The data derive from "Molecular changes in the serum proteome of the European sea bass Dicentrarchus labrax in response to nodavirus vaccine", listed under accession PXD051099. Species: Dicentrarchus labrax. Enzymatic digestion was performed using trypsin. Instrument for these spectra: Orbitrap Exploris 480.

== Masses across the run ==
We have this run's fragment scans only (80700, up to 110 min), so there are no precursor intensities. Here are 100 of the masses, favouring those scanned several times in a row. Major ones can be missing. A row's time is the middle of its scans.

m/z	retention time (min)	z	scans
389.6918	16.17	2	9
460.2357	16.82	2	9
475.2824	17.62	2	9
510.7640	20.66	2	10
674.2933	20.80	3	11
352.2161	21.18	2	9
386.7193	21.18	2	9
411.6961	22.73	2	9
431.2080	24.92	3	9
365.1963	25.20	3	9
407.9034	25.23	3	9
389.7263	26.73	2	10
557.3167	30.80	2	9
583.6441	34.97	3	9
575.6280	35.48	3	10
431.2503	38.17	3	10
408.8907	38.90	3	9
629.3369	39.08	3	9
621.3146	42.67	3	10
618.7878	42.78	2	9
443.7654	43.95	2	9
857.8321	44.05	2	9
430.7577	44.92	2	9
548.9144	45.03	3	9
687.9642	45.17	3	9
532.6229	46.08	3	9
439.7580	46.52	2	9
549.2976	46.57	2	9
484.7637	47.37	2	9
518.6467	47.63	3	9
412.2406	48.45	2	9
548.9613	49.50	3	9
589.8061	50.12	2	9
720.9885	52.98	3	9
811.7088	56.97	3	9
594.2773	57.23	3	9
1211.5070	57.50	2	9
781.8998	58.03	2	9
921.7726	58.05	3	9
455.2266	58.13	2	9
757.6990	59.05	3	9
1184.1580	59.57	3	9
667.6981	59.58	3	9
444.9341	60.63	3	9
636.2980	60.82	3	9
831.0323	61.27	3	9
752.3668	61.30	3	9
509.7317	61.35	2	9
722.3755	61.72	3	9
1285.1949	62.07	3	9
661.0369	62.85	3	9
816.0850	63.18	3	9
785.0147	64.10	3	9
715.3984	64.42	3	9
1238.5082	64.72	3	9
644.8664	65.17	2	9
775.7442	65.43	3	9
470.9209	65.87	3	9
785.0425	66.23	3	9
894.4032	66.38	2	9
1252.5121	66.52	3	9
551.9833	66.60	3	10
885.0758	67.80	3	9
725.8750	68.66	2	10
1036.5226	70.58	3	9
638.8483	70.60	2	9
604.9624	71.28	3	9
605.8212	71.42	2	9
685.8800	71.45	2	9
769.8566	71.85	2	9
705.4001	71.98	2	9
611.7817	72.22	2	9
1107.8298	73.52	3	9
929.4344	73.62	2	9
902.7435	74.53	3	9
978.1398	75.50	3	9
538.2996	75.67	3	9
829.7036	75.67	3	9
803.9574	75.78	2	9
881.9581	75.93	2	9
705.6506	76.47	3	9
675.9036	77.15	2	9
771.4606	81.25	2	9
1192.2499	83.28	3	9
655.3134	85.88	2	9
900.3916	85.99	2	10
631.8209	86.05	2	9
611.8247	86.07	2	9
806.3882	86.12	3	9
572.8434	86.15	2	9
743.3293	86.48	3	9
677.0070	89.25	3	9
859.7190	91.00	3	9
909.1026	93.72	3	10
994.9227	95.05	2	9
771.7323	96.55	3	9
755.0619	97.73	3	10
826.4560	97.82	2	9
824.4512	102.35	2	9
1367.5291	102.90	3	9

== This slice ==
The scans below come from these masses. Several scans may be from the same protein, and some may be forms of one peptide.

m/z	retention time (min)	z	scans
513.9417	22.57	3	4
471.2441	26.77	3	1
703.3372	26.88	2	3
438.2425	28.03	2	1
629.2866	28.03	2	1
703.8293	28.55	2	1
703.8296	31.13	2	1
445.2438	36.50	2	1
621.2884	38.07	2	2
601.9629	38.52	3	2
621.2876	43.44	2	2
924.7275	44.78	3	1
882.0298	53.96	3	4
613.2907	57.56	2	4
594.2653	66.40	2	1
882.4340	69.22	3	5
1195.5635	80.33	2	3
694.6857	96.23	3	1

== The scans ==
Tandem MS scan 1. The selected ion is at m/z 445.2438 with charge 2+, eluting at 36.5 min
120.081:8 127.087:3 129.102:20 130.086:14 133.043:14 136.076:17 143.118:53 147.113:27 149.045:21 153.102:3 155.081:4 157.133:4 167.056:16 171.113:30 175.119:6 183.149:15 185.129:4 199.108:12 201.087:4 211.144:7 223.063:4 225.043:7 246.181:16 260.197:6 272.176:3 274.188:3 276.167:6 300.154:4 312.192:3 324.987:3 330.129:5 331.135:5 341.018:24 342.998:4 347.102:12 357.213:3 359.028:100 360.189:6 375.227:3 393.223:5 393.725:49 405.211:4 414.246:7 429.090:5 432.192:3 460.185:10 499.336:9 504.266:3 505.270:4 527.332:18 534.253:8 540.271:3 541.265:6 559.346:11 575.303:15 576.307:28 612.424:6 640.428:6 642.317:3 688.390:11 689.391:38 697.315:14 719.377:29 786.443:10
Identified fragments:
y1-H2O 129.102
y1-NH3 130.086
Imm-C(cam) 133.043
a2 143.118
y1 147.113
b2-H2O 153.102
b2 171.113
y2 260.197
int(GEI) 300.154
int(C[+57.0215]GE) 347.102
y6(2+) 360.189
int(LC[+57.0215]GE) 460.185
y5 559.346
y6 719.377
Assignment: GLC[+57.0215]GEIIK
Probability: 50%
Could also be: something else (50%)
From: Nucleoside diphosphate kinase B (LOC127374644, A0A8C4HBL2), if the peptide is right

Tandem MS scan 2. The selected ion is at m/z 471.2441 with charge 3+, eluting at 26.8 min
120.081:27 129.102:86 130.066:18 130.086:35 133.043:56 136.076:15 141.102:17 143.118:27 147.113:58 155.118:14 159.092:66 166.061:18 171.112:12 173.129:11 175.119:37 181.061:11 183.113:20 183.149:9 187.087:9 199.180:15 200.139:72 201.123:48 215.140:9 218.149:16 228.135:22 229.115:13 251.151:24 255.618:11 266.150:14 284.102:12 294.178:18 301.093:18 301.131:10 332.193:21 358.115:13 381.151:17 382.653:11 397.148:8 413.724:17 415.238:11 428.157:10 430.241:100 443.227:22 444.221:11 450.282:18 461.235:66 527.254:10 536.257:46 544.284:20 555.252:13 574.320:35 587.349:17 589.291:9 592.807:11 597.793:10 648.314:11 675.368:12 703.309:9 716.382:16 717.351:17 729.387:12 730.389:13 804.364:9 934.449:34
Identified fragments:
y1-H2O 129.102
y1-NH3 130.086
y1 147.113
a2 200.139
y2-NH3 201.123
y2 218.149
b2 228.135
y3 332.193
int(HGSD) 397.148
y4-H2O 443.227
y4 461.235
y10-H2O(2+) 527.254
y10(2+) 536.257
y5 574.320
b11(2+) 597.793
y6 675.368
y9 934.449
Assignment: NIIHGSDTLENAK
Probability: 99%
From: Nucleoside diphosphate kinase B (LOC127374644, A0A8C4HBL2)

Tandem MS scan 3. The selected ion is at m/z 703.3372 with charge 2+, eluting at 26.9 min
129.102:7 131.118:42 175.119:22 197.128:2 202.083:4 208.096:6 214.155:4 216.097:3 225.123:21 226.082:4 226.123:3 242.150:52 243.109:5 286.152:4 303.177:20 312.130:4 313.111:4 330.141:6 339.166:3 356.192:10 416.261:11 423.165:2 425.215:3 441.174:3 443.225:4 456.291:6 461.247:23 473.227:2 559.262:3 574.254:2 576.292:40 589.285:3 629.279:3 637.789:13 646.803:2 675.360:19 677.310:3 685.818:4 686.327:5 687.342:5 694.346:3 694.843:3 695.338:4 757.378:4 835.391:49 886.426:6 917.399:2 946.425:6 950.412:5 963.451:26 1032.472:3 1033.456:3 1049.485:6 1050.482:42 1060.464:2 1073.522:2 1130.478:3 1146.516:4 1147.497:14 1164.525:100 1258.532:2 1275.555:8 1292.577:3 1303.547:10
Identified fragments:
y1 175.119
int(NS) 202.083
a2 214.155
int(SQ) 216.097
b2-NH3 225.123
b2 242.150
int(QN) 243.109
y2-NH3 286.152
y2 303.177
int(QNS-H2O) 312.130
int(QNS) 330.141
b3-NH3 339.166
b3 356.192
y3 416.261
b4-H2O 425.215
b4 443.225
y4-NH3 559.262
y9-NH3(2+) 574.254
y4 576.292
y10-H2O(2+) 637.789
y5 675.360
y6 835.391
y7-NH3 946.425
y7 963.451
y8-H2O 1032.472
y8-NH3 1033.456
y8 1050.482
y9-H2O 1146.516
y9-NH3 1147.497
y9 1164.525
y10-NH3 1275.555
y10 1292.577
Assignment: LQNSQC[+57.0215]VC[+57.0215]IQR
Probability: 99%
From: Complement component 6, duplicate 2 (LOC127370008, A0A8P4KJ15)

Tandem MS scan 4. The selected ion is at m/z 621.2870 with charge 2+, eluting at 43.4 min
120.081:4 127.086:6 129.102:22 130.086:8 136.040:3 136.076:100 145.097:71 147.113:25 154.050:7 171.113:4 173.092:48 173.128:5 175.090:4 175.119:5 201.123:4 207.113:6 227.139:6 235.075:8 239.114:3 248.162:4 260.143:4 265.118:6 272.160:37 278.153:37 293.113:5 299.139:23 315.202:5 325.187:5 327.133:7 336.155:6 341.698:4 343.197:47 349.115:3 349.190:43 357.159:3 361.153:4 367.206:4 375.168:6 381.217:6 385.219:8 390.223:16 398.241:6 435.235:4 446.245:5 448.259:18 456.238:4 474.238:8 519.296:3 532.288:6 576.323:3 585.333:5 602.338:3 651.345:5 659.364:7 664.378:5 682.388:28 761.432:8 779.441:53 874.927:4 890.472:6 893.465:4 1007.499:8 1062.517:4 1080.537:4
Identified fragments:
y1-H2O 129.102
y1-NH3 130.086
y1 147.113
b2 235.075
b3 349.115
y6-H2O 602.338
y8 893.465
y9 1007.499
Assignment: SM[+15.9949]NLC[+57.0215]SMAALK
Probability: 90%
From: Complement component 6, duplicate 2 (LOC127370008, A0A8P4KJ15)

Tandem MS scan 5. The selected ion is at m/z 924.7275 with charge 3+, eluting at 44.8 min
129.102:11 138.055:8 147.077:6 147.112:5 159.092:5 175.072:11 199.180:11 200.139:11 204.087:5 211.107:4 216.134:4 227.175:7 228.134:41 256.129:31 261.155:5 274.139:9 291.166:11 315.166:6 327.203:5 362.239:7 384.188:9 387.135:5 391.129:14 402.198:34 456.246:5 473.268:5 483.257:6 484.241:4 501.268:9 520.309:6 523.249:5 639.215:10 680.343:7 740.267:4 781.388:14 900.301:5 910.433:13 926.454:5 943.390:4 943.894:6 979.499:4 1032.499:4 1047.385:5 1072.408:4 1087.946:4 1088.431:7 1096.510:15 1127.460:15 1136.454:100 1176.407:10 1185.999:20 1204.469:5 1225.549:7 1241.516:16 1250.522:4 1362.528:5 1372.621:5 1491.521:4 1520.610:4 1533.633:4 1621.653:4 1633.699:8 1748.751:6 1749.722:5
Identified fragments:
y1-H2O 129.102
a2 147.077
y1 147.112
Imm-W 159.092
b2 175.072
int(VQ-CO) 200.139
int(SK) 216.134
int(VQ) 228.134
b3-H2O 256.129
b3 274.139
int(SVQ) 315.166
int(VQV) 327.203
y3 362.239
b4-H2O 384.188
int(PC[+57.0215]E) 387.135
int(ETC[+57.0215]) 391.129
b4 402.198
b5-H2O 483.257
b5-NH3 484.241
b5 501.268
y5 520.309
int(PC[+57.0215]EHD) 639.215
y6 680.343
int(PC[+57.0215]EHDT) 740.267
y7 781.388
y8 910.433
y15(2+) 943.390
y15(2+) iso1 943.894
y17(2+) 1087.946
y9 1096.510
y18-H2O(2+) 1127.460
y18(2+) 1136.454
y19(2+) 1185.999
y10 1225.549
y20-NH3(2+) 1241.516
y11 1372.621
y13 1633.699
y14 1748.751
Assignment: SSVQVPC[+57.0215]EHDTC[+57.0215]FEWETC[+57.0215]SASKK
Probability: 99%
From: Complement component 6, duplicate 2 (LOC127370008, A0A8P4KJ15)

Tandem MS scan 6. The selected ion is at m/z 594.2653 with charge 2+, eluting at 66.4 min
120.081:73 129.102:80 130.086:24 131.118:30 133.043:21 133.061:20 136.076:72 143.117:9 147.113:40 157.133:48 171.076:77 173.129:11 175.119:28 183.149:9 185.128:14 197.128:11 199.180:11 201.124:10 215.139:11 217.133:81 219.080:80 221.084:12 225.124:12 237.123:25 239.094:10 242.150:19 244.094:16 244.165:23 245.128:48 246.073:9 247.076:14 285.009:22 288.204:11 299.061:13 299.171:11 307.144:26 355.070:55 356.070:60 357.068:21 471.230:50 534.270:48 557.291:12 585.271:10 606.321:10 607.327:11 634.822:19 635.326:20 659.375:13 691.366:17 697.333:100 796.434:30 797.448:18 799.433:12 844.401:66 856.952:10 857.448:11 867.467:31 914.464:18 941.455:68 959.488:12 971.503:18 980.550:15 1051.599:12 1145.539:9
Identified fragments:
Imm-F 120.081
y1-H2O 129.102
y1-NH3 130.086
Imm-C(cam) 133.043
Imm-Y 136.076
y1 147.113
a2 219.080
b2 247.076
y2 307.144
y8(2+) 471.230
y5 534.270
y6 697.333
y7 844.401
y8 941.455
Assignment: DMPFYGGLC[+57.0215]K
Probability: 99%
From: Nucleoside diphosphate kinase B (LOC127374644, A0A8C4HBL2)
Apparently also in the isolation window: LQGVLGC[+57.0215]ALAHEEIIR [z=3] - y1 175.119, b2 242.150, y2 288.204, b3 299.171, y5 659.375, y6 796.434, y7 867.467, y8 980.550

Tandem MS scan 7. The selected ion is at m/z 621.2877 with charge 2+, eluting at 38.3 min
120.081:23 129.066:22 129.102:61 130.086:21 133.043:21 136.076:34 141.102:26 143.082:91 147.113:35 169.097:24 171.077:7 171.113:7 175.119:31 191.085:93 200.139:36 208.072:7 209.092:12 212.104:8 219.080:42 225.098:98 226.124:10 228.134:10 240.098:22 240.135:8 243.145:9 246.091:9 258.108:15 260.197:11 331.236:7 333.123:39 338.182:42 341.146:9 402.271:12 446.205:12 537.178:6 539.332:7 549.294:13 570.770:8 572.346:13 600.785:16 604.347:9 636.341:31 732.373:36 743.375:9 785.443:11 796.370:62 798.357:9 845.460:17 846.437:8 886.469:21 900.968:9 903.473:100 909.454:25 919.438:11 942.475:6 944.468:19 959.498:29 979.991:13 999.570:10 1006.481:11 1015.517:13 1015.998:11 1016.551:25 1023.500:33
Identified fragments:
y1-H2O 129.102
y1-NH3 130.086
Imm-C(cam) 133.043
y1 147.113
a2 191.085
b2 219.080
y2 260.197
y3 331.236
b3 333.123
y4 402.271
b4 446.205
y6 636.341
y7-CH4SO 732.373
y7 796.370
y8-CH4SO 845.460
y8 909.454
y9-CH4SO 959.498
y9 1023.500
Assignment: SMNLC[+57.0215]SM[+15.9949]AALK
Probability: 99%
From: Complement component 6, duplicate 2 (LOC127370008, A0A8P4KJ15)

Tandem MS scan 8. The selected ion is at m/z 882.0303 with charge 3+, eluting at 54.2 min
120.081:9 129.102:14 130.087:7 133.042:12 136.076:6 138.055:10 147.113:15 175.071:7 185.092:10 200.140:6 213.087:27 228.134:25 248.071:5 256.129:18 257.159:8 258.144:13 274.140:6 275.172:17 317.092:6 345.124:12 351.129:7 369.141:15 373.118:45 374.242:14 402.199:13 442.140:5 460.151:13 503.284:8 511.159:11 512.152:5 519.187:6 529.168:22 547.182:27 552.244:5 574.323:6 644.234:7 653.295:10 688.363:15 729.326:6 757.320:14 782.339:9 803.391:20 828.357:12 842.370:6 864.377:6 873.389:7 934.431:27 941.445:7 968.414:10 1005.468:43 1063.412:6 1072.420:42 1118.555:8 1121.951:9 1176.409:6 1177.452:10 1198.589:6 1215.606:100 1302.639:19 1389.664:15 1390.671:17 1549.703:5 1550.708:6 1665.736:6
Against scan 5, this peptide measures about 128.09 Da lighter. Recurring here: scan 5's b2, b3, b4 and y1. Shifted by that mass, divided by the ion's charge: that scan's y6 to 552.244 (y5 here), y7 to 653.295 (y6 here), y8 to 782.339 (y7 here), y9 to 968.414 (y8 here), y18(2+) to 1072.420 (y17(2+) here).
Identified fragments:
Imm-F 120.081
y1-H2O 129.102
y1-NH3 130.087
Imm-C(cam) 133.042
y1 147.113
b2 175.071
b3-H2O 256.129
b3 274.140
b4 402.199
y5 552.244
y6 653.295
y7 782.339
y8 968.414
y17-H2O(2+) 1063.412
y17(2+) 1072.420
y18(2+) 1121.951
y19-NH3(2+) 1177.452
Assignment: SSVQVPC[+57.0215]EHDTC[+57.0215]FEWETC[+57.0215]SASK
Probability: 90%
From: Complement component 6, duplicate 2 (LOC127370008, A0A8P4KJ15)

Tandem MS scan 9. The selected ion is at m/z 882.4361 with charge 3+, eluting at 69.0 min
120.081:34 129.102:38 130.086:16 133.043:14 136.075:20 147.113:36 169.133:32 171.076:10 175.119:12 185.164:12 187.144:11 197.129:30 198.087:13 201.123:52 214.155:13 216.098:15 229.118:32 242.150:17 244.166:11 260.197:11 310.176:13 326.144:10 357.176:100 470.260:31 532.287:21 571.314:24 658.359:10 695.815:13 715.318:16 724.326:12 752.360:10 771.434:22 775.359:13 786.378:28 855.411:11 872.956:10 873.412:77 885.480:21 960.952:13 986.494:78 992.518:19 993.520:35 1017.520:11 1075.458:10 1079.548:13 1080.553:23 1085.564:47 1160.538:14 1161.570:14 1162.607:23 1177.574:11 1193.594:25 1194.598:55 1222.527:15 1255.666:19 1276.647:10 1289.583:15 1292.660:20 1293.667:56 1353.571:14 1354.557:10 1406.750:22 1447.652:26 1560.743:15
Identified fragments:
b2-NH3(2+) 120.081
y1-H2O 129.102
y1-NH3 130.086
Imm-C(cam) 133.043
Imm-Y 136.075
y1 147.113
y2 310.176
b5 571.314
b6 658.359
b12(2+) 695.815
b13-H2O(2+) 715.318
b13(2+) 724.326
b7 771.434
y6 786.378
y7-H2O 855.411
y7 873.412
b8 885.480
y8 986.494
y9 1085.564
b10 1160.538
y11 1255.666
b11 1289.583
b13 1447.652
b14 1560.743
Assignment: VRESVSLNC[+57.0215]DETGLVLSSQNFYK
Probability: 99%
From: Complement component 6, duplicate 2 (LOC127370008, A0A8P4KJ15)
Apparently also in the isolation window: DIQIVNSPYSIHFTK [z=2] - b2 229.118, b3 357.176, b4 470.260, y4 532.287, y8 992.518, y9 1079.548, y10 1193.594, y11 1292.660

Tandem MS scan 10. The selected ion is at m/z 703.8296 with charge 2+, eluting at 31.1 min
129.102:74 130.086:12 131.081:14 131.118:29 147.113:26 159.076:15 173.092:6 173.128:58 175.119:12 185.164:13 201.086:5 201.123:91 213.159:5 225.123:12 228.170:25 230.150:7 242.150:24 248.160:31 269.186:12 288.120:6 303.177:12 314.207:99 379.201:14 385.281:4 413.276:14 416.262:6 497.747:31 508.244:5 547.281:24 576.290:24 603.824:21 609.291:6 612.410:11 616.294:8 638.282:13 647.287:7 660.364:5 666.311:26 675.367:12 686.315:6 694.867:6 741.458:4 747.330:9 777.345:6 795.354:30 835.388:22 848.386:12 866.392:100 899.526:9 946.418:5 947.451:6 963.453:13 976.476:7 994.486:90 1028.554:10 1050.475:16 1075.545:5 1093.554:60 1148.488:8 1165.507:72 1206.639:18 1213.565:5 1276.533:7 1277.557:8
Compared with scan 3, the neutral mass is about 0.98 Da heavier. Shared peaks include scan 3's y1, y2, y3, y4, y5, y6, y7 and y8. Shifted by that mass: that scan's y9 to 1165.507.
Identified fragments:
y1 175.119
b2-NH3 225.123
b2 242.150
y2 303.177
y3 416.262
y4 576.290
y10-H2O(2+) 638.282
y10(2+) 647.287
y5 675.367
y6 835.388
y7-NH3 946.418
y7 963.453
y8 1050.475
y9-NH3 1148.488
y9 1165.507
y10-NH3 1276.533
Assignment: LQN[+0.9840]SQC[+57.0215]VC[+57.0215]IQR
Probability: 99%
From: Complement component 6, duplicate 2 (LOC127370008, A0A8P4KJ15)

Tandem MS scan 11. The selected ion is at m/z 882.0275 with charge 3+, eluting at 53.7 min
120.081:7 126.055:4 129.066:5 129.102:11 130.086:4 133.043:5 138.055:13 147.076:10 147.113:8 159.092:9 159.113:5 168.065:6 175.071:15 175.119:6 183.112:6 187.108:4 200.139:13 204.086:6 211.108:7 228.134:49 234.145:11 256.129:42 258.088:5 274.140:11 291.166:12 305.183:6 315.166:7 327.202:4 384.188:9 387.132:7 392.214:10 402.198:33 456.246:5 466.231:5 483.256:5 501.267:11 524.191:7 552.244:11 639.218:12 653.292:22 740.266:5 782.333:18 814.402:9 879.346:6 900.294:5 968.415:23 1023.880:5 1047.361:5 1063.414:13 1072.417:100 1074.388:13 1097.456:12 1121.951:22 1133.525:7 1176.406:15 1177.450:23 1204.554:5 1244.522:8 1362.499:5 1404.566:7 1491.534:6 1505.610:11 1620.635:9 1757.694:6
The same precursor as scan 8. Recurring here: scan 8's b4, y1, y5, y6, y7, y8, y17(2+) and y18(2+).
Identified fragments:
Imm-F 120.081
y1-H2O 129.102
y1-NH3 130.086
Imm-C(cam) 133.043
a2 147.076
y1 147.113
Imm-W 159.092
int(SV-CO) 159.113
b2 175.071
int(SV) 187.108
int(VQ-CO) 200.139
int(VQ) 228.134
y2 234.145
b3-H2O 256.129
int(PC[+57.0215]) 258.088
b3 274.140
y3 305.183
int(SVQ) 315.166
int(VQV) 327.202
b4-H2O 384.188
int(PC[+57.0215]E) 387.132
y4 392.214
b4 402.198
b5-H2O 483.256
b5 501.267
int(PC[+57.0215]EH) 524.191
y5 552.244
int(PC[+57.0215]EHD) 639.218
y6 653.292
int(PC[+57.0215]EHDT) 740.266
y7 782.333
y14(2+) 879.346
y8 968.415
y16(2+) 1023.880
y17-H2O(2+) 1063.414
y17(2+) 1072.417
y9 1097.456
y18(2+) 1121.951
y19-NH3(2+) 1177.450
y10 1244.522
y11 1404.566
y12 1505.610
y13 1620.635
y14 1757.694
Assignment: SSVQVPC[+57.0215]EHDTC[+57.0215]FEWETC[+57.0215]SASK
Probability: 99%
From: Complement component 6, duplicate 2 (LOC127370008, A0A8P4KJ15)

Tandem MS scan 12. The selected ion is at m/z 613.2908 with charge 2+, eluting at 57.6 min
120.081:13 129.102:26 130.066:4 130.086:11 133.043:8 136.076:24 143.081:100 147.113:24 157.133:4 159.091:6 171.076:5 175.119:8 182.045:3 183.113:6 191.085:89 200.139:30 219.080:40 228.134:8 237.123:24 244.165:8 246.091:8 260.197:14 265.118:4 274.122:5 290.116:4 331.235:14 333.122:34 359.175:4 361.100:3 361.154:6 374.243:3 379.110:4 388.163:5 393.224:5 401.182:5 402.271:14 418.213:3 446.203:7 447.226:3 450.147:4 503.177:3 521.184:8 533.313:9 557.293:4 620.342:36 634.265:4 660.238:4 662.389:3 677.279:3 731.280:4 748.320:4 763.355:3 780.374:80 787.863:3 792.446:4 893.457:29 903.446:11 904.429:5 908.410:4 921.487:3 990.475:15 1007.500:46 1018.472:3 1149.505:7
Against scan 4, this peptide measures about 15.99 Da lighter. Recurring here: that scan's y1, y8 and y9. Moved by the same mass: that scan's b2 to 219.080, b3 to 333.122.
Identified fragments:
y1-H2O 129.102
y1-NH3 130.086
Imm-C(cam) 133.043
int(AA) 143.081
y1 147.113
a2 191.085
int(NL-CO) 200.139
b2 219.080
int(NL) 228.134
int(MN) 246.091
y2 260.197
int(LC[+57.0215]) 274.122
int(SMA) 290.116
y3 331.235
b3 333.122
int(MNL) 359.175
int(C[+57.0215]SM-H2O) 361.100
int(LC[+57.0215]S) 361.154
int(C[+57.0215]SM) 379.110
int(NLC[+57.0215]) 388.163
y4 402.271
a4 418.213
b4 446.203
int(C[+57.0215]SMA) 450.147
y5 533.313
y6 620.342
y7 780.374
y8 893.457
y9-NH3 990.475
y9 1007.500
Assignment: SMNLC[+57.0215]SMAALK
Probability: 99%
From: Complement component 6, duplicate 2 (LOC127370008, A0A8P4KJ15)

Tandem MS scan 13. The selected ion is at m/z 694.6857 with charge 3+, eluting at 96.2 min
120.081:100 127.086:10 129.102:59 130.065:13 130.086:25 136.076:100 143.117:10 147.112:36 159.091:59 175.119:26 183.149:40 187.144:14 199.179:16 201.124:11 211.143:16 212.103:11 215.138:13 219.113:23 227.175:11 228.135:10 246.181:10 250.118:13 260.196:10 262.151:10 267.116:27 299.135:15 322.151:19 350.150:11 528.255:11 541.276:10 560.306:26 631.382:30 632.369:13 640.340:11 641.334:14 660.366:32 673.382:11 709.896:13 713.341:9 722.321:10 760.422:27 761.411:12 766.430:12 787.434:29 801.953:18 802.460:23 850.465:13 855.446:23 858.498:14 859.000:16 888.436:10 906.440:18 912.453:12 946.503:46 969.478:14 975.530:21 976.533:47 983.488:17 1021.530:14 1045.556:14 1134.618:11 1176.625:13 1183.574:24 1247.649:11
Identified fragments:
y1-H2O 129.102
y1-NH3 130.086
Imm-Y 136.076
y1 147.112
Imm-W 159.091
y4-NH3(2+) 215.138
y2 246.181
a2 267.116
y6 631.382
b7 722.321
y7 760.422
b9-H2O 888.436
b9 906.440
y8 946.503
y9 1045.556
y10 1176.625
y11 1247.649
Assignment: YMSSGPVLAMVWEGQSIVK
Probability: 99%
From: Nucleoside diphosphate kinase B (LOC127374644, A0A8C4HBL2)

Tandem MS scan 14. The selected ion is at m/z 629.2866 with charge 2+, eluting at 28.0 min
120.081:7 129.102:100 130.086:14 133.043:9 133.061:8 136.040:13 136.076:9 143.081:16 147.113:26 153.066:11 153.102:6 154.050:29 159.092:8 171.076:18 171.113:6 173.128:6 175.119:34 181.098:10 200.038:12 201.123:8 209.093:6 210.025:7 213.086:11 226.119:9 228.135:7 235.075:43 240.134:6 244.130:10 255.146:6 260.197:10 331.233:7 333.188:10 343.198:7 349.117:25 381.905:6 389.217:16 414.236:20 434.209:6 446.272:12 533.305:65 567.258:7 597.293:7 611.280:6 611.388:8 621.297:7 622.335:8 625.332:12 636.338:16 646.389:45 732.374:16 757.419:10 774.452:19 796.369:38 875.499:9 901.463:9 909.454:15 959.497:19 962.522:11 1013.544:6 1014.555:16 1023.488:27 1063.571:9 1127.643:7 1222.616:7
Compared with scan 7, this peptide measures about 16.00 Da heavier. Recurring here: scan 7's y1, y2, y3, y6, y7, y8 and y9. Moved by the same mass: scan 7's b2 to 235.075, b3 to 349.117.
Identified fragments:
y1-H2O 129.102
y1-NH3 130.086
Imm-C(cam) 133.043
y1 147.113
b2-CH4SO 171.076
b2 235.075
y2 260.197
y3 331.233
b3 349.117
y6 636.338
y7-CH4SO 732.374
y7 796.369
y8 909.454
y9-CH4SO 959.497
y9 1023.488
Assignment: SM[+15.9949]NLC[+57.0215]SM[+15.9949]AALK
Probability: 99%
From: Complement component 6, duplicate 2 (LOC127370008, A0A8P4KJ15)

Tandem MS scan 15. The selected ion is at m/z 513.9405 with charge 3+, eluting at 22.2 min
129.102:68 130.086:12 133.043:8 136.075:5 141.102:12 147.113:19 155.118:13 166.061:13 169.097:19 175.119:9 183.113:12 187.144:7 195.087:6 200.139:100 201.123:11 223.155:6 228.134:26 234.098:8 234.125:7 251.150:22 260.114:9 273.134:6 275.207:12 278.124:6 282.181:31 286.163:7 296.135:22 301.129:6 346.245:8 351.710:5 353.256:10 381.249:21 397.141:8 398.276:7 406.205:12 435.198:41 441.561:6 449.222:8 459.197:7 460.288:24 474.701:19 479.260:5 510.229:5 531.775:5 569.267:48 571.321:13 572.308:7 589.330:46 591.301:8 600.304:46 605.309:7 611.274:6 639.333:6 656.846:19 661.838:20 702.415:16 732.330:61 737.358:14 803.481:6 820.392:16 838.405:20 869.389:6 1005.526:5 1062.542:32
Compared with scan 2, this peptide measures about 128.09 Da heavier. Shared peaks include that scan's b2 and y1. Moved by the same mass: that scan's y2 to 346.245 (y3 here), y3 to 460.288 (y4 here), y4 to 589.330 (y5 here), y5 to 702.415 (y6 here), y9 to 1062.542 (y10 here).
Identified fragments:
y1-H2O 129.102
y1-NH3 130.086
y1 147.113
int(HG) 195.087
a2 200.139
int(IH-CO) 223.155
b2 228.134
int(IH) 251.150
y2 275.207
y5-H2O(2+) 286.163
y3 346.245
y6(2+) 351.710
y4 460.288
y10(2+) 531.775
y5-H2O 571.321
y5-NH3 572.308
y5 589.330
y11-H2O(2+) 591.301
y11(2+) 600.304
b6-NH3 605.309
y12(2+) 656.846
y6 702.415
b7 737.358
b8-H2O 820.392
b8 838.405
y9 1005.526
y10 1062.542
Assignment: NIIHGSDTLENAKK
Probability: 99%
From: Nucleoside diphosphate kinase B (LOC127374644, A0A8C4HBL2)

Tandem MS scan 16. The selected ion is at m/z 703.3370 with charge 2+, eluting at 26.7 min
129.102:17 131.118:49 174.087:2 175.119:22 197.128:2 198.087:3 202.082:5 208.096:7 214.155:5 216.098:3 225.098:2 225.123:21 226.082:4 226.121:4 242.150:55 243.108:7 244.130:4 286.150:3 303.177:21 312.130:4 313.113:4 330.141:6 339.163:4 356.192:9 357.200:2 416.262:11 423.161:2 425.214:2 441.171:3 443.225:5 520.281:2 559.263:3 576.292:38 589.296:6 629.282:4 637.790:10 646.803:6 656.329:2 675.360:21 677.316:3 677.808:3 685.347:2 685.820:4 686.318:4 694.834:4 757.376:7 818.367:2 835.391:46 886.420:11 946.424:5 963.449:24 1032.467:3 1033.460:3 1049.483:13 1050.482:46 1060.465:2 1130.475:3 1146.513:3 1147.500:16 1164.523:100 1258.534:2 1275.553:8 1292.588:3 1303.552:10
Same precursor as scan 3 and at about the same time. Recurring here: that scan's y3, y4, y5, y6, y7, y8, y9 and y10.
Identified fragments:
int(NS-CO) 174.087
y1 175.119
int(SQ-H2O) 198.087
int(NS) 202.082
a2 214.155
int(SQ) 216.098
b2-NH3 225.123
b2 242.150
int(QN) 243.108
y2-NH3 286.150
y2 303.177
int(QNS-H2O) 312.130
int(QNS) 330.141
b3-NH3 339.163
b3 356.192
y3 416.262
b4-H2O 425.214
b4 443.225
y4-NH3 559.263
y4 576.292
y10-H2O(2+) 637.790
y5 675.360
y6-NH3 818.367
y6 835.391
y7-NH3 946.424
y7 963.449
y8-H2O 1032.467
y8-NH3 1033.460
y8 1050.482
y9-H2O 1146.513
y9-NH3 1147.500
y9 1164.523
y10-NH3 1275.553
y10 1292.588
Assignment: LQNSQC[+57.0215]VC[+57.0215]IQR
Probability: 99%
From: Complement component 6, duplicate 2 (LOC127370008, A0A8P4KJ15)

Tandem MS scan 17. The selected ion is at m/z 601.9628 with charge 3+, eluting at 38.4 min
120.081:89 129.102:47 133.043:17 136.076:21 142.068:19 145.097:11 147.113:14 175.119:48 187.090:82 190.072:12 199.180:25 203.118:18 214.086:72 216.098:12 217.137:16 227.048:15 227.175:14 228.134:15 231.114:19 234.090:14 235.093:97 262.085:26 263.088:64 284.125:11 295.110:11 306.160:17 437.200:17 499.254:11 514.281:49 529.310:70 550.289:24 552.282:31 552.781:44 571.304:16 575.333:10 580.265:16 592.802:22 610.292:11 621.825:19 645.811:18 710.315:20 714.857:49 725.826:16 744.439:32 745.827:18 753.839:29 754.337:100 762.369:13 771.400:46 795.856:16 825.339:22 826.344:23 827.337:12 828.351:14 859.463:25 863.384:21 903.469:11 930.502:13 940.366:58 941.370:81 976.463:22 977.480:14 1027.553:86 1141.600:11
Identified fragments:
y1 175.119
a2 235.093
b2 263.088
int(PAD) 284.125
int(PADSK) 499.254
y10(2+) 514.281
y5 529.310
y11(2+) 571.304
y12(2+) 621.825
y14(2+) 714.857
y7 744.439
y15(2+) 771.400
y8 859.463
y9 930.502
y10 1027.553
y11 1141.600
Assignment: MMLGETNPADSKPGSIR
Probability: 99%
From: Nucleoside diphosphate kinase B (LOC127374644, A0A8C4HBL2)

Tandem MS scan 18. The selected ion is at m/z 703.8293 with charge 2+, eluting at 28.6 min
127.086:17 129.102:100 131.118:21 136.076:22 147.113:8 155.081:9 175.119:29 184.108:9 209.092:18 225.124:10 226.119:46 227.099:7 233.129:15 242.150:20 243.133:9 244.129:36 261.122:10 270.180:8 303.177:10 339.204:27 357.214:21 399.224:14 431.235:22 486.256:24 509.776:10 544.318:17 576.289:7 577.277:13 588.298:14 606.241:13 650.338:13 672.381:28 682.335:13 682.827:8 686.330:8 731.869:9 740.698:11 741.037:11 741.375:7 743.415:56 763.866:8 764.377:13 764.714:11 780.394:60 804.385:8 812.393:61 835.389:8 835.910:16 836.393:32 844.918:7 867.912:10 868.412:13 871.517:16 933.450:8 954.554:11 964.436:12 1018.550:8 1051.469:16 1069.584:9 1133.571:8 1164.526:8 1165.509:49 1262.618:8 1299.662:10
The same precursor as scan 10, but 3 min earlier. A modification may sit on another residue here, which would move the fragments between the two sites. Shared peaks include scan 10's b2, y1, y2, y4, y6 and y9.
Identified fragments:
y1 175.119
b2-NH3 225.124
b2 242.150
y2 303.177
y4 576.289
y6 835.389
y7 964.436
y8 1051.469
y9 1165.509
Assignment: LQNSQ[+0.9840]C[+57.0215]VC[+57.0215]IQR
Probability: 90%
From: Complement component 6, duplicate 2 (LOC127370008, A0A8P4KJ15)

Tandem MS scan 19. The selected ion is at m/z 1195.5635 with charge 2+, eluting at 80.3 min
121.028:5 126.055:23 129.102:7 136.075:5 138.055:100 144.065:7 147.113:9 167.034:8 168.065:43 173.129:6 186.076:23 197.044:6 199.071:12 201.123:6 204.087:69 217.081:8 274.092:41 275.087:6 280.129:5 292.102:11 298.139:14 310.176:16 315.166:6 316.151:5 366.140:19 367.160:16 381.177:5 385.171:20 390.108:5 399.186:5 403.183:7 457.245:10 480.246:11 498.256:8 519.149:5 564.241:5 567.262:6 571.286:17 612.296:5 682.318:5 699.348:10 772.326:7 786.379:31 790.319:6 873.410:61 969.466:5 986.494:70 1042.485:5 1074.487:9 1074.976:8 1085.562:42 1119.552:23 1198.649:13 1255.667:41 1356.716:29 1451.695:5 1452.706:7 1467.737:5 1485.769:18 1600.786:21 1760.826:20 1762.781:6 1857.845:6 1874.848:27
Relative to scan 9, this peptide measures about 255.17 Da lighter. Recurring here: scan 9's y1, y2, y6, y7, y8, y9 and y11. Moved by the same mass: that scan's b6 to 403.183 (b4 here).
Identified fragments:
y1-H2O 129.102
Imm-Y 136.075
y1 147.113
int(SL-CO) 173.129
b2-H2O 199.071
int(SL) 201.123
b2 217.081
b3-H2O 298.139
y2 310.176
int(SLN) 315.166
b3 316.151
b4-H2O 385.171
int(NC[+57.0215]D) 390.108
b4 403.183
y3 457.245
b5-H2O 498.256
int(NC[+57.0215]DE) 519.149
y4 571.286
b6-H2O 612.296
y5-NH3 682.318
y5 699.348
b7-H2O 772.326
y6 786.379
y7 873.410
y8-NH3 969.466
y8 986.494
y9 1085.562
y10 1198.649
y11 1255.667
y12 1356.716
y13-H2O 1467.737
y13 1485.769
y14 1600.786
y15 1760.826
y16-NH3 1857.845
y16 1874.848
Assignment: ESVSLNC[+57.0215]DETGLVLSSQNFYK
Probability: 99%
From: Complement component 6, duplicate 2 (LOC127370008, A0A8P4KJ15)

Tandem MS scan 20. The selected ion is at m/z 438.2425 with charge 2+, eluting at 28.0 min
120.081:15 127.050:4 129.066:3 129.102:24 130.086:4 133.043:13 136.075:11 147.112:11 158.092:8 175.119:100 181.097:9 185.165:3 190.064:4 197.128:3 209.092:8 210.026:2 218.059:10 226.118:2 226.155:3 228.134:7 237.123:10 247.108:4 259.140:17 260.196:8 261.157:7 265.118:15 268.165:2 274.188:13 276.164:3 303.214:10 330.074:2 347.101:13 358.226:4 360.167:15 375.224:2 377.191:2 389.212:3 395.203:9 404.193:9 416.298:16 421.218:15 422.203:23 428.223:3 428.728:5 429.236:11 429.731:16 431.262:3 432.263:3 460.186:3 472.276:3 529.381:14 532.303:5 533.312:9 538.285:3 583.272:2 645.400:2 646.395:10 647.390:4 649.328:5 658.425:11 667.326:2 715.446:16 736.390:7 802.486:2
Identified fragments:
a1 133.043
y1-NH3 158.092
y1 175.119
a2 190.064
b2 218.059
y2 303.214
b3 347.101
y6(2+) 358.226
y3 416.298
prec-H2O(2+) 429.236
prec-NH3(2+) 429.731
b4 460.186
y4 529.381
y5 658.425
y6 715.446
Assignment: C[+57.0215]GEIIKR
Probability: 99%
From: Nucleoside diphosphate kinase B (LOC127374644, A0A8C4HBL2)

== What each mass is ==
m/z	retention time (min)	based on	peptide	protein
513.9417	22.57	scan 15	NIIHGSDTLENAKK	Nucleoside diphosphate kinase B (A0A8C4HBL2)
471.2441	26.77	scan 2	NIIHGSDTLENAK	Nucleoside diphosphate kinase B (A0A8C4HBL2)
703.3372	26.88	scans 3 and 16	LQNSQC[+57.0215]VC[+57.0215]IQR	Complement component 6, duplicate 2 (A0A8P4KJ15)
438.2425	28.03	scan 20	C[+57.0215]GEIIKR	Nucleoside diphosphate kinase B (A0A8C4HBL2)
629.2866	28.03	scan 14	SM[+15.9949]NLC[+57.0215]SM[+15.9949]AALK	Complement component 6, duplicate 2 (A0A8P4KJ15)
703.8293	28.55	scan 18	LQNSQ[+0.9840]C[+57.0215]VC[+57.0215]IQR	Complement component 6, duplicate 2 (A0A8P4KJ15)
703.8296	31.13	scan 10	LQN[+0.9840]SQC[+57.0215]VC[+57.0215]IQR	Complement component 6, duplicate 2 (A0A8P4KJ15)
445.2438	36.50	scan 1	GLC[+57.0215]GEIIK (uncertain)	Nucleoside diphosphate kinase B (A0A8C4HBL2), if the peptide is right
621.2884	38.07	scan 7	SMNLC[+57.0215]SM[+15.9949]AALK	Complement component 6, duplicate 2 (A0A8P4KJ15)
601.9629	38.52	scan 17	MMLGETNPADSKPGSIR	Nucleoside diphosphate kinase B (A0A8C4HBL2)
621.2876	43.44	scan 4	SM[+15.9949]NLC[+57.0215]SMAALK	Complement component 6, duplicate 2 (A0A8P4KJ15)
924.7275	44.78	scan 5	SSVQVPC[+57.0215]EHDTC[+57.0215]FEWETC[+57.0215]SASKK	Complement component 6, duplicate 2 (A0A8P4KJ15)
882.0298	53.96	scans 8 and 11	SSVQVPC[+57.0215]EHDTC[+57.0215]FEWETC[+57.0215]SASK	Complement component 6, duplicate 2 (A0A8P4KJ15)
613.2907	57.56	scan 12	SMNLC[+57.0215]SMAALK	Complement component 6, duplicate 2 (A0A8P4KJ15)
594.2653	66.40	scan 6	DMPFYGGLC[+57.0215]K	Nucleoside diphosphate kinase B (A0A8C4HBL2)
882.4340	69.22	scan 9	VRESVSLNC[+57.0215]DETGLVLSSQNFYK	Complement component 6, duplicate 2 (A0A8P4KJ15)
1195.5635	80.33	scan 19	ESVSLNC[+57.0215]DETGLVLSSQNFYK	Complement component 6, duplicate 2 (A0A8P4KJ15)
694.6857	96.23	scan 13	YMSSGPVLAMVWEGQSIVK	Nucleoside diphosphate kinase B (A0A8C4HBL2)

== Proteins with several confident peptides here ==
- Scans 2, 6, 13, 15, 17 and 20: 6 peptides of Nucleoside diphosphate kinase B (LOC127374644, A0A8C4HBL2). These scans cover residues 18-24, 54-82, 86-102 and 112-125 of its 149 residues. Scan 1 may belong here too.
- Scans 3, 4, 5, 7, 8, 9, 10, 11, 12, 14, 16, 18 and 19: 6 peptides of Complement component 6, duplicate 2 (LOC127370008, A0A8P4KJ15). These scans cover residues 728-750, 786-796, 863-885 and 914-924 of its 941 residues.